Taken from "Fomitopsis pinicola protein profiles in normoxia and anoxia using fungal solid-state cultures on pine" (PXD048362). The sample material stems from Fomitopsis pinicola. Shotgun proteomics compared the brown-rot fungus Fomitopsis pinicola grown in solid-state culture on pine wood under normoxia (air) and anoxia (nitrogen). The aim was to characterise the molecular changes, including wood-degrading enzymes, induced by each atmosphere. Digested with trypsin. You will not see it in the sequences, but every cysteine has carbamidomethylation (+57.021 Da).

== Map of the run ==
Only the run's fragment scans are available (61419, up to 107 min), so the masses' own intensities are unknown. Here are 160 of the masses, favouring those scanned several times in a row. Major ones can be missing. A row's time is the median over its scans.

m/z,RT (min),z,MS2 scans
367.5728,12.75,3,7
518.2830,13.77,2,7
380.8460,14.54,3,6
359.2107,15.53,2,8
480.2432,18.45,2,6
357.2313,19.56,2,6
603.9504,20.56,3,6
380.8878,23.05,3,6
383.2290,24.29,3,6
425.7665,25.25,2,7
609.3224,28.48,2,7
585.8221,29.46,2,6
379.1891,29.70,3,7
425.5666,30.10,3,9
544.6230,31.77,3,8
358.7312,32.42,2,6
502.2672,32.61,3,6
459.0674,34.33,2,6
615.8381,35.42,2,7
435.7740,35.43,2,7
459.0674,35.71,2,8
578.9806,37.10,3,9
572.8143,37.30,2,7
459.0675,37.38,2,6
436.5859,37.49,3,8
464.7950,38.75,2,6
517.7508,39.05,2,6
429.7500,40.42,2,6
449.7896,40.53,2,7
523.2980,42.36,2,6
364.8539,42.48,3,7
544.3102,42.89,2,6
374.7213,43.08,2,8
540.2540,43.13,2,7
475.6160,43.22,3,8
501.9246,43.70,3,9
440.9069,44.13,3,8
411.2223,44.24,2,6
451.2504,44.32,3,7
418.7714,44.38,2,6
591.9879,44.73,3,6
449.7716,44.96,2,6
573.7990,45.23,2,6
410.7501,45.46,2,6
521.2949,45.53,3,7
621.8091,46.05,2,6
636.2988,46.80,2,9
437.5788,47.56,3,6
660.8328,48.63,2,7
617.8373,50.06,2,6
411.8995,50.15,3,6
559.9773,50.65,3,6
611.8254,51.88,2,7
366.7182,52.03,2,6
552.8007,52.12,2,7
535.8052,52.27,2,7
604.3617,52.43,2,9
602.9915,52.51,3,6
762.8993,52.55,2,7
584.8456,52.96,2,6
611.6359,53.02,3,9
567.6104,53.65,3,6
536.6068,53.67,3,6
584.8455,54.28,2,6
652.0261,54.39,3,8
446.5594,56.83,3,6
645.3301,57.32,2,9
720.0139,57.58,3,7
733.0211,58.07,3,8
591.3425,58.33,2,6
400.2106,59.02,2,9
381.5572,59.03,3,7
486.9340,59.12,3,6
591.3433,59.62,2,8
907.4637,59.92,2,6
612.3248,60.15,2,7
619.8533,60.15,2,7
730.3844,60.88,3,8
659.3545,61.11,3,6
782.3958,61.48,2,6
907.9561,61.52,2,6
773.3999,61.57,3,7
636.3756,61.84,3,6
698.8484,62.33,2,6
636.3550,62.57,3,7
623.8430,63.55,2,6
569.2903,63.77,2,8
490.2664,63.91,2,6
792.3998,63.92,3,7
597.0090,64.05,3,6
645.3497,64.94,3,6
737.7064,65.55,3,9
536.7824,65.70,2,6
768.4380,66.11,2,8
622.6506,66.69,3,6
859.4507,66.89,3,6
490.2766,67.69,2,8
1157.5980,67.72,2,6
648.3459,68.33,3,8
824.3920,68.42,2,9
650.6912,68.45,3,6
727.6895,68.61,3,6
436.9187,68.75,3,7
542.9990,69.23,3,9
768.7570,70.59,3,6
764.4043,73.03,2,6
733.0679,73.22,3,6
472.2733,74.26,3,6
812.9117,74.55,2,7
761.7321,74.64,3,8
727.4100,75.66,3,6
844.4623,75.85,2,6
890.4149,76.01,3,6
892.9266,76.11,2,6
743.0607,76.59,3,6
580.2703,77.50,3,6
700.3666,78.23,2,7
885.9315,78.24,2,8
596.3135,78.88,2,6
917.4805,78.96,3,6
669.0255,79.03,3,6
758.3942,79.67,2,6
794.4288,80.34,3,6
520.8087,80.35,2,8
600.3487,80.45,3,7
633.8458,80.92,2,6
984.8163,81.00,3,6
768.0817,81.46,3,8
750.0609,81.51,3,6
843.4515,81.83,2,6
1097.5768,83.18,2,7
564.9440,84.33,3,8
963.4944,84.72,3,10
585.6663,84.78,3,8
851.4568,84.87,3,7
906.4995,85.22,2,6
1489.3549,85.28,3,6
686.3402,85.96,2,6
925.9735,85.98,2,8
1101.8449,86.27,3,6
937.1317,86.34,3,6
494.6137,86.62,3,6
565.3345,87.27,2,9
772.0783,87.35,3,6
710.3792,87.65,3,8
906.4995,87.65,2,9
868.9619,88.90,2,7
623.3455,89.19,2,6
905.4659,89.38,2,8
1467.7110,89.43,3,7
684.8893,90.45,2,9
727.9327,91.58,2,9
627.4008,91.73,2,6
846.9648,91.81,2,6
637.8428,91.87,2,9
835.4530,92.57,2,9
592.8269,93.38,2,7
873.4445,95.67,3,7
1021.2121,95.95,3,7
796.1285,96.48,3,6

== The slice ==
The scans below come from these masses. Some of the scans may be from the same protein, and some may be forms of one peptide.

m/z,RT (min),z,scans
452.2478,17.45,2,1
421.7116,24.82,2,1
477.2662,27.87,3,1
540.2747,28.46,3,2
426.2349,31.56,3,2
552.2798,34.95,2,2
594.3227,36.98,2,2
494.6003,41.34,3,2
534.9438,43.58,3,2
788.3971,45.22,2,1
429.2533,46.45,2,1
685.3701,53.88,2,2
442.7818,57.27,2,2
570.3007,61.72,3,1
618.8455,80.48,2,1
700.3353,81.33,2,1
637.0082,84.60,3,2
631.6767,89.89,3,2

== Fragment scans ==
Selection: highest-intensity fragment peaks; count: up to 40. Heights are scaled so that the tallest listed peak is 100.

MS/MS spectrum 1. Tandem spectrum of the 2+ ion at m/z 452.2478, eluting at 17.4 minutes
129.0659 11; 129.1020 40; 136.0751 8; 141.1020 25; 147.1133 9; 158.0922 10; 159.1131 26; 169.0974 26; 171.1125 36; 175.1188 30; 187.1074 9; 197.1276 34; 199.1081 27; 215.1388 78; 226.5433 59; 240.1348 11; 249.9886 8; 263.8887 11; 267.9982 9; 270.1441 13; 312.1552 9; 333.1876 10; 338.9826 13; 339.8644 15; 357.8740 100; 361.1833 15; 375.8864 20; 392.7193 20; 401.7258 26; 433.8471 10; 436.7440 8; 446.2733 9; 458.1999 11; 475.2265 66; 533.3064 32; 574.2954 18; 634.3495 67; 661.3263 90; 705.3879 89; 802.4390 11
Peptide call: TPATSLASR (confidence 0.99)
Annotated peaks:
- y(1)-NH3, 158.0922
- a(2), 171.1125
- y(1), 175.1188
- b(2), 199.1081
- b(3), 270.1441
- y(3), 333.1876
- y(8)-H2O^2, 392.7193
- y(8)^2, 401.7258
- y(4), 446.2733
- y(5), 533.3064
- y(6), 634.3495
- y(7), 705.3879
- y(8), 802.4390

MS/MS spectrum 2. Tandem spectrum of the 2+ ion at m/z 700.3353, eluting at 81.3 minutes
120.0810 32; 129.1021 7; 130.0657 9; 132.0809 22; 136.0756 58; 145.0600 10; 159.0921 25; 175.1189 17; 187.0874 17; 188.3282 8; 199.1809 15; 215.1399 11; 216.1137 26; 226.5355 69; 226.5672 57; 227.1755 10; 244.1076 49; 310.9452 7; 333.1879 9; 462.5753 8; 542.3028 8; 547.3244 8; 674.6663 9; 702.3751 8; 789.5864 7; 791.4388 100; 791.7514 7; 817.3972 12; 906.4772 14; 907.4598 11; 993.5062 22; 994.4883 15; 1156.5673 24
Peptide call: GWYSDPFTLTGR (confidence 0.99)
Annotated peaks:
- immonium F, 120.0810
- immonium Y, 136.0756
- immonium W, 159.0921
- y(1), 175.1189
- int TL, 215.1399
- a(2), 216.1137
- b(2), 244.1076
- y(3), 333.1879
- y(5), 547.3244
- y(7), 791.4388
- y(8), 906.4772
- y(9), 993.5062
- y(10), 1156.5673

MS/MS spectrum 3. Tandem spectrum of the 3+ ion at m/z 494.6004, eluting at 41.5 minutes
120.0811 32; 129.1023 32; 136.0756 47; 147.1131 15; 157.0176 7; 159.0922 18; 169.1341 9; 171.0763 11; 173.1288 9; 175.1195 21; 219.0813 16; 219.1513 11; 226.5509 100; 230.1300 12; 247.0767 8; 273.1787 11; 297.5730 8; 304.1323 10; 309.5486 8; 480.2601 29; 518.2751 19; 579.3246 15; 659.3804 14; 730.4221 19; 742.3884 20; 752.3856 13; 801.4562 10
Peptide call: FVSIPSVSNAPAHR (confidence 0.60)
Annotated peaks:
- immonium F, 120.0811
- y(1), 175.1195
- a(2), 219.1513
- y(4), 480.2601
- y(10)^2, 518.2751
- b(7), 730.4221
- y(7), 752.3856

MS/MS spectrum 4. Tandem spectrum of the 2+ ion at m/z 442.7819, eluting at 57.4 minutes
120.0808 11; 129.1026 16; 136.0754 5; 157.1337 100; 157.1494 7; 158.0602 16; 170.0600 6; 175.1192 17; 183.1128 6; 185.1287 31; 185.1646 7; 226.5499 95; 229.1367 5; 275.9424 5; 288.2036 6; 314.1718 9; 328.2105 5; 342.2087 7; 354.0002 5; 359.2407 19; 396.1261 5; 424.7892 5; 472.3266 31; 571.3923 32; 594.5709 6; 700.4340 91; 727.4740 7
Peptide call: AIEVLALR (confidence 0.99)
Annotated peaks:
- a(2), 157.1337
- y(1), 175.1192
- b(2), 185.1287
- y(2), 288.2036
- b(3), 314.1718
- y(3), 359.2407
- y(4), 472.3266
- y(5), 571.3923
- y(6), 700.4340

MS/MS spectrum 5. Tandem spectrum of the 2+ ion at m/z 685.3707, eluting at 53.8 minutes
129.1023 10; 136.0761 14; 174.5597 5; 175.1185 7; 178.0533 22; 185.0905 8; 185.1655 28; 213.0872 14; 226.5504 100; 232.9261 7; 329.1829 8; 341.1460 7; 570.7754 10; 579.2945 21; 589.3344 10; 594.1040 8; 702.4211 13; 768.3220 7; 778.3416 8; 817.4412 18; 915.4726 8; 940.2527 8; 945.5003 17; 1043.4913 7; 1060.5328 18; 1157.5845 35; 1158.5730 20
Peptide call: IVPDQDLETIAR (confidence 0.99)
Annotated peaks:
- y(1), 175.1185
- int PD-CO, 185.0905
- a(2), 185.1655
- int PD, 213.0872
- int PDQ, 341.1460
- y(10)-NH3^2, 570.7754
- y(10)^2, 579.2945
- y(5), 589.3344
- y(6), 702.4211
- y(7), 817.4412
- y(8), 945.5003
- y(9)-NH3, 1043.4913
- y(9), 1060.5328
- y(10), 1157.5845

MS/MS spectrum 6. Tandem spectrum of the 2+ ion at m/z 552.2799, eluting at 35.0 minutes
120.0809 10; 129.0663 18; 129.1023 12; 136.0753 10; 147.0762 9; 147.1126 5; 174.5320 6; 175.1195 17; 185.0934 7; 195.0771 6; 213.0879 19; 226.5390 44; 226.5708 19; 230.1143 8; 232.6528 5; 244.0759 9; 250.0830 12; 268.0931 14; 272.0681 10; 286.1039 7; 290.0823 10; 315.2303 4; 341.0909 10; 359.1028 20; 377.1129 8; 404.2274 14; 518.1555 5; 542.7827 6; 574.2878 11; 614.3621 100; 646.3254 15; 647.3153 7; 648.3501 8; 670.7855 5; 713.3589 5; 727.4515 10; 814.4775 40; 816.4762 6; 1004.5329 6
Peptide call: ECSLPITGAR (confidence 0.99)
Annotated peaks:
- int GA, 129.0663
- y(1), 175.1195
- int TGA, 230.1143
- b(2)-H2O, 272.0681
- b(2), 290.0823
- b(3)-H2O, 359.1028
- b(3), 377.1129
- y(4), 404.2274
- y(6), 614.3621
- y(7), 727.4515
- y(8), 814.4775

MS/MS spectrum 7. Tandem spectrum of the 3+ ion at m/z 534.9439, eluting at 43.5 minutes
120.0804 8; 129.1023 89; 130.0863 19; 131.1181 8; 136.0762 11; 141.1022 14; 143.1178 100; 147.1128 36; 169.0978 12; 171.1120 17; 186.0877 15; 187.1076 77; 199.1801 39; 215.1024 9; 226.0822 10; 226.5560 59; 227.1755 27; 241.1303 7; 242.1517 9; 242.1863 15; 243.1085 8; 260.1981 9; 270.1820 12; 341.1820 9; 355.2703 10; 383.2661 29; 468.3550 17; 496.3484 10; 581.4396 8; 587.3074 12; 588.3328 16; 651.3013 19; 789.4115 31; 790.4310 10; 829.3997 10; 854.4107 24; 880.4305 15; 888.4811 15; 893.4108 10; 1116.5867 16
Peptide call: GIGGAMDLVSNPDKTK (confidence 0.90)
Annotated peaks:
- y(1)-H2O, 129.1023
- y(1)-NH3, 130.0863
- a(2), 143.1178
- y(1), 147.1128
- b(2), 171.1120
- int GGA, 186.0877
- int PDK, 341.1820
- y(5), 588.3328
- y(7), 789.4115
- y(8), 888.4811
- y(10), 1116.5867

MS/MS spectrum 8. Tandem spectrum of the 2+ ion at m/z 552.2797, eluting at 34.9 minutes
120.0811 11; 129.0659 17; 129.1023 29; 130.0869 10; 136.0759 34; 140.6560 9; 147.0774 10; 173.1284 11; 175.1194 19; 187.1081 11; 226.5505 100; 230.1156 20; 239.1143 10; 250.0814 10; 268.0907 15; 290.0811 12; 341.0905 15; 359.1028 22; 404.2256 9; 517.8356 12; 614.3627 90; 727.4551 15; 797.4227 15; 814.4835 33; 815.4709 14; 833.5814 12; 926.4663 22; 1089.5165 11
The same precursor as scan 6 and at about the same time. Shared peaks include that scan's b(2), y(1), y(4), y(6) and y(8).
Peptide call: ECSLPITGAR (confidence 0.99)
Annotated peaks:
- y(1), 175.1194
- int TGA, 230.1156
- b(2), 290.0811
- b(3)-H2O, 359.1028
- y(4), 404.2256
- y(6), 614.3627
- y(8), 814.4835

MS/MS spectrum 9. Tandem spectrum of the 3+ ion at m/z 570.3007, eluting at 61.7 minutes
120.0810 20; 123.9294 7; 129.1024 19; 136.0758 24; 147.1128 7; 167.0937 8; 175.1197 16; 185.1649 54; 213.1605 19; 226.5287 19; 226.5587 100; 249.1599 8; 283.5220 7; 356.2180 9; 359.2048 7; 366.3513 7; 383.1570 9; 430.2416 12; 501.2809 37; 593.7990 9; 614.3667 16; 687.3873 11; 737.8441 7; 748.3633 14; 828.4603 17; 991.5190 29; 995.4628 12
Peptide call: VLFYGHYDVIAASPR via the M+1 peak (confidence 0.99)
Annotated peaks:
- immonium F, 120.0810
- immonium Y, 136.0758
- y(1), 175.1197
- a(2), 185.1649
- b(2), 213.1605
- y(3), 359.2048
- y(4), 430.2416
- y(5), 501.2809
- y(6), 614.3667
- y(13)^2, 748.3633
- y(8), 828.4603
- y(9), 991.5190
- b(8), 995.4628

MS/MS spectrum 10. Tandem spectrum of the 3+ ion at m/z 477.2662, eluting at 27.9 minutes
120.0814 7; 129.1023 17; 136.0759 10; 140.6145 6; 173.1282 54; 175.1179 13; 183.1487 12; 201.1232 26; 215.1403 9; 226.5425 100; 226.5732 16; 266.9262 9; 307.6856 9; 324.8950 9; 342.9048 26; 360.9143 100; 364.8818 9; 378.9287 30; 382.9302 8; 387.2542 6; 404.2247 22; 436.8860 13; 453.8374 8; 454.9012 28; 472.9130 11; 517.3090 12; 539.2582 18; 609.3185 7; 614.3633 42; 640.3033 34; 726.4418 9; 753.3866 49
Against scan 6, this peptide measures about 326.23 Da heavier. Shared peaks include scan 6's y(1), y(4) and y(6).
Peptide call: VVKECSLPITGAR (confidence 0.90)
Annotated peaks:
- y(1), 175.1179
- y(6)^2, 307.6856
- y(4), 404.2247
- y(5), 517.3090
- y(6), 614.3633

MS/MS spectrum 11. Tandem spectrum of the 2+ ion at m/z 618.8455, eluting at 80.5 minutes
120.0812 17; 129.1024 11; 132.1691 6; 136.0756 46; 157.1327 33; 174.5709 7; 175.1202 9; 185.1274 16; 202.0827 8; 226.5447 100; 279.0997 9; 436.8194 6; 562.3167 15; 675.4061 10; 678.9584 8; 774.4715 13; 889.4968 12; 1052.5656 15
Peptide call: ALYDVLSNITK (confidence 0.99)
Annotated peaks:
- y(1)-H2O, 129.1024
- immonium Y, 136.0756
- a(2), 157.1327
- b(2), 185.1274
- int SN, 202.0827
- int YD, 279.0997
- y(5), 562.3167
- y(6), 675.4061
- y(7), 774.4715
- y(8), 889.4968
- y(9), 1052.5656

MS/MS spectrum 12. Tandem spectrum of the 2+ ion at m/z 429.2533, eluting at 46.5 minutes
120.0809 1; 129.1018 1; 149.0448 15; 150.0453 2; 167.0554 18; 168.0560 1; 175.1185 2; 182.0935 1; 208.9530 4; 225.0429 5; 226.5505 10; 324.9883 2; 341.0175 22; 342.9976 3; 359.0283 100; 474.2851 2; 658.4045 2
Peptide call: QAAIWLR (confidence 0.90)
Annotated peaks:
- y(1), 175.1185
- b(2)-H2O, 182.0935
- y(3), 474.2851
- y(5), 658.4045

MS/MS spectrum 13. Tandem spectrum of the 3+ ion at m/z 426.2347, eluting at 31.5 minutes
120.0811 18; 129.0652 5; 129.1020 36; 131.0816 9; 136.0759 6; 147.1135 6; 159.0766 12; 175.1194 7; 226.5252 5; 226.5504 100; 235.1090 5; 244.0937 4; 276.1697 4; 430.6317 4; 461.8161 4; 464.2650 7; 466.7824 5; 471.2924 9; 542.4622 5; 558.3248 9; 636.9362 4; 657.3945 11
Peptide call: TGADFKVSPNLK (confidence 0.99)
Annotated peaks:
- immonium F, 120.0811
- y(1)-H2O, 129.1020
- a(2), 131.0816
- y(1), 147.1135
- b(2), 159.0766
- int GAD, 244.0937
- y(8)^2, 466.7824
- y(4), 471.2924
- y(5), 558.3248
- y(6), 657.3945

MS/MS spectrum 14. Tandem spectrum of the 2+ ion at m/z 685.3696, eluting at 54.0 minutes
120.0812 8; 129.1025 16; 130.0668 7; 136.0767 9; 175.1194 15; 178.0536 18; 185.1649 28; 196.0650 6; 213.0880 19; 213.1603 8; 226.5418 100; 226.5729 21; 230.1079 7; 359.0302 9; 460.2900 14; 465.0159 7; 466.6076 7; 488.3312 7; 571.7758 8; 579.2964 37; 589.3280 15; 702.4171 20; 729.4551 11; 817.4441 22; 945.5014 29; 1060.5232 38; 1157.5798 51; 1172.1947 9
The same precursor as scan 5 and at about the same time. The peaks in common include scan 5's y(1), y(5), y(6), y(7), y(8), y(9), y(10) and y(10)^2.
Peptide call: IVPDQDLETIAR (confidence 0.99)
Annotated peaks:
- y(1), 175.1194
- a(2), 185.1649
- int PD, 213.0880
- b(2), 213.1603
- y(4), 460.2900
- y(10)^2, 579.2964
- y(5), 589.3280
- y(6), 702.4171
- y(7), 817.4441
- y(8), 945.5014
- y(9), 1060.5232
- y(10), 1157.5798

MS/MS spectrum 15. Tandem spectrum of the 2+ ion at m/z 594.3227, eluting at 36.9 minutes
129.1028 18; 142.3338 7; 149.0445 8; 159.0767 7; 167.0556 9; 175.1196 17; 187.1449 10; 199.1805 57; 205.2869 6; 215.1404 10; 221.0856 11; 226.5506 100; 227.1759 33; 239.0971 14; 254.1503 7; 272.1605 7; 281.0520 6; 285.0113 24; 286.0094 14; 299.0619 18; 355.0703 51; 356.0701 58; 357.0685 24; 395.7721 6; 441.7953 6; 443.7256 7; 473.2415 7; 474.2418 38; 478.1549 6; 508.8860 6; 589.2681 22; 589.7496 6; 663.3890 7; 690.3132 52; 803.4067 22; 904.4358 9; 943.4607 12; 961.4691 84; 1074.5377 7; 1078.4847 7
Peptide call: LLGTLTDGQNR (confidence 0.99)
Annotated peaks:
- int GT, 159.0767
- y(1), 175.1196
- int TL-CO, 187.1449
- a(2), 199.1805
- int TL, 215.1404
- b(2), 227.1759
- int LGT-H2O, 254.1503
- int LGT, 272.1605
- y(8)-H2O^2, 443.7256
- y(4), 474.2418
- y(5), 589.2681
- y(6), 690.3132
- y(7), 803.4067
- y(8), 904.4358
- y(9)-H2O, 943.4607
- y(9), 961.4691
- y(10), 1074.5377

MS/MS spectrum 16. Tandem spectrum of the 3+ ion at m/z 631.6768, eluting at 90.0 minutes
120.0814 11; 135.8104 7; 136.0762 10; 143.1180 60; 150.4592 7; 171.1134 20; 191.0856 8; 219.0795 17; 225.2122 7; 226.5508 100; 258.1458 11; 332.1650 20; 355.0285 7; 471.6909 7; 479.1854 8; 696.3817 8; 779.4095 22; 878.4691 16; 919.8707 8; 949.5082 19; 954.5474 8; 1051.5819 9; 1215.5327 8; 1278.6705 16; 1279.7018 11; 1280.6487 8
Peptide call: AVSMIITDLAVFDVDRK (confidence 0.90)
Annotated peaks:
- immonium F, 120.0814
- a(2), 143.1180
- b(2), 171.1134
- int SM-CO, 191.0856
- int SM, 219.0795
- b(3), 258.1458
- int SMI, 332.1650
- y(12)^2, 696.3817
- y(6), 779.4095
- y(7), 878.4691
- y(8), 949.5082
- y(11), 1278.6705

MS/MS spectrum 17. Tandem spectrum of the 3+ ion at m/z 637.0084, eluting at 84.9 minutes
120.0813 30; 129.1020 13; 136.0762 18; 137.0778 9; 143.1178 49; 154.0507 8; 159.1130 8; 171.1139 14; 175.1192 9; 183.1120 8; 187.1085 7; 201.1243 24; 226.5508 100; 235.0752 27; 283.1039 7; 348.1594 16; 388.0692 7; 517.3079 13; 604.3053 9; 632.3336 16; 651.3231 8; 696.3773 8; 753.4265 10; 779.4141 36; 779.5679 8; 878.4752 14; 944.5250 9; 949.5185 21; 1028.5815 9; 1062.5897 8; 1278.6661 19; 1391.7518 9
Against scan 16, this peptide measures about 15.99 Da heavier. The peaks in common include scan 16's b(2), y(6), y(7), y(8), y(11) and y(12)^2.
Peptide call: AVSM(ox)IITDLAVFDVDRK (confidence 0.99)
Annotated peaks:
- immonium F, 120.0813
- y(1)-H2O, 129.1020
- a(2), 143.1178
- int VS-CO, 159.1130
- b(2), 171.1139
- int VS, 187.1085
- int SM(ox), 235.0752
- int SM(ox)I, 348.1594
- y(4), 517.3079
- y(5), 632.3336
- y(12)^2, 696.3773
- y(6), 779.4141
- y(7), 878.4752
- y(8), 949.5185
- y(9), 1062.5897
- y(11), 1278.6661
- y(12), 1391.7518

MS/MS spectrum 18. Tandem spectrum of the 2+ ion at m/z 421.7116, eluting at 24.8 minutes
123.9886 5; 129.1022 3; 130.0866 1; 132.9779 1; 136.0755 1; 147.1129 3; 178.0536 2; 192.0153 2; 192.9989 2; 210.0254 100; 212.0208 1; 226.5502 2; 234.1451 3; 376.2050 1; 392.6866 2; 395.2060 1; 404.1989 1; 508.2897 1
Peptide call: NGYLYGR (confidence 0.90)
Annotated peaks:
- immonium Y, 136.0755
- y(3), 395.2060
- y(4), 508.2897

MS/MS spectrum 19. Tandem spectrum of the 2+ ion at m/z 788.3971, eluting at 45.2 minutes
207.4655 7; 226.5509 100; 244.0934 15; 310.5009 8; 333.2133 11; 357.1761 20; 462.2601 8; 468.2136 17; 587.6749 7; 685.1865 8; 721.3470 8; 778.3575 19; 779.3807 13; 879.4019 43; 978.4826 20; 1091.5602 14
Peptide call: QDLQLVTGSGDESVK (confidence 0.99)
Annotated peaks:
- b(2), 244.0934
- y(3), 333.2133
- b(3), 357.1761
- y(4), 462.2601
- b(4)-NH3, 468.2136
- y(7), 721.3470
- y(8), 778.3575
- precursor-H2O^2, 779.3807
- y(9), 879.4019
- y(10), 978.4826
- y(11), 1091.5602

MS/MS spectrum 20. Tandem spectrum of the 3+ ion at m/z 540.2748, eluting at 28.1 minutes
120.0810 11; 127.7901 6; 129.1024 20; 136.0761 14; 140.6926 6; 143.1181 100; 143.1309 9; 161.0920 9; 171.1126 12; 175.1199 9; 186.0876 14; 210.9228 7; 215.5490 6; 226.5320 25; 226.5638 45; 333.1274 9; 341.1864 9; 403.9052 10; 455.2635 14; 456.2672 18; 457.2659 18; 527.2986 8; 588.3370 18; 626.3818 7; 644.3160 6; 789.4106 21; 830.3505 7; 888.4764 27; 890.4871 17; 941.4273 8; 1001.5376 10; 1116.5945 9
Against scan 7, the neutral mass is about 15.99 Da heavier. Shared peaks include scan 7's b(2), y(5), y(7), y(8) and y(10).
Peptide call: GIGGAM(ox)DLVSNPDKTK (confidence 0.90)
Annotated peaks:
- y(1)-H2O, 129.1024
- a(2), 143.1181
- b(2), 171.1126
- int GGA, 186.0876
- y(5), 588.3370
- y(7), 789.4106
- y(8), 888.4764
- y(10), 1116.5945

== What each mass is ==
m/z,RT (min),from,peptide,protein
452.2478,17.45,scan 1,TPATSLASR,Peptidase M20 dimerisation domain-containing protein (S8E1F0)
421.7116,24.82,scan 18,NGYLYGR,Peptidase M20 dimerisation domain-containing protein (S8E1F0)
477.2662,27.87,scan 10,VVKECSLPITGAR,Succinyl-CoA:3-ketoacid-coenzyme A transferase (S8EPL1)
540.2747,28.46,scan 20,GIGGAM(ox)DLVSNPDKTK,Succinyl-CoA:3-ketoacid-coenzyme A transferase (S8EPL1)
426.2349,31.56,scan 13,TGADFKVSPNLK,Succinyl-CoA:3-ketoacid-coenzyme A transferase (S8EPL1)
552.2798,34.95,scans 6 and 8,ECSLPITGAR,Succinyl-CoA:3-ketoacid-coenzyme A transferase (S8EPL1)
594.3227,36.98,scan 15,LLGTLTDGQNR,Peptidase M20 dimerisation domain-containing protein (S8E1F0)
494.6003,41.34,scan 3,FVSIPSVSNAPAHR (uncertain),"Peptidase M20 dimerisation domain-containing protein (S8E1F0), if the peptide is right"
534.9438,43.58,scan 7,GIGGAMDLVSNPDKTK,Succinyl-CoA:3-ketoacid-coenzyme A transferase (S8EPL1)
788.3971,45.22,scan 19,QDLQLVTGSGDESVK,Peptidase M20 dimerisation domain-containing protein (S8E1F0)
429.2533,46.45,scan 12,QAAIWLR,Peptidase M20 dimerisation domain-containing protein (S8E1F0)
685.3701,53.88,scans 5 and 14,IVPDQDLETIAR,Peptidase M20 dimerisation domain-containing protein (S8E1F0)
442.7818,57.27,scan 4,AIEVLALR,Succinyl-CoA:3-ketoacid-coenzyme A transferase (S8EPL1)
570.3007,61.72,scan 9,VLFYGHYDVIAASPR via the M+1 peak,Peptidase M20 dimerisation domain-containing protein (S8E1F0)
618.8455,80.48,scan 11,ALYDVLSNITK,Peptidase M20 dimerisation domain-containing protein (S8E1F0)
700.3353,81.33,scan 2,GWYSDPFTLTGR,Peptidase M20 dimerisation domain-containing protein (S8E1F0)
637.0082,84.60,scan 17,AVSM(ox)IITDLAVFDVDRK,Succinyl-CoA:3-ketoacid-coenzyme A transferase (S8EPL1)
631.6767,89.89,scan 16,AVSMIITDLAVFDVDRK,Succinyl-CoA:3-ketoacid-coenzyme A transferase (S8EPL1)

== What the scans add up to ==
- Scans 1, 2, 5, 9, 11, 12, 14, 15, 18 and 19: 9 peptides of Peptidase M20 dimerisation domain-containing protein (FOMPIDRAFT_1165018, S8E1F0, Fomitopsis schrenkii). These scans cover residues 294-308, 523-529, 568-601, 717-727, 746-765 and 799-810 of its 944 residues. Scan 3 may belong here too.
- Scans 4, 6, 7, 8, 10, 13, 16, 17 and 20: 6 peptides of Succinyl-CoA:3-ketoacid-coenzyme A transferase (FOMPIDRAFT_158854, S8EPL1, Fomitopsis schrenkii). These scans cover residues 283-290, 432-447, 463-492 and 514-525 of its 527 residues.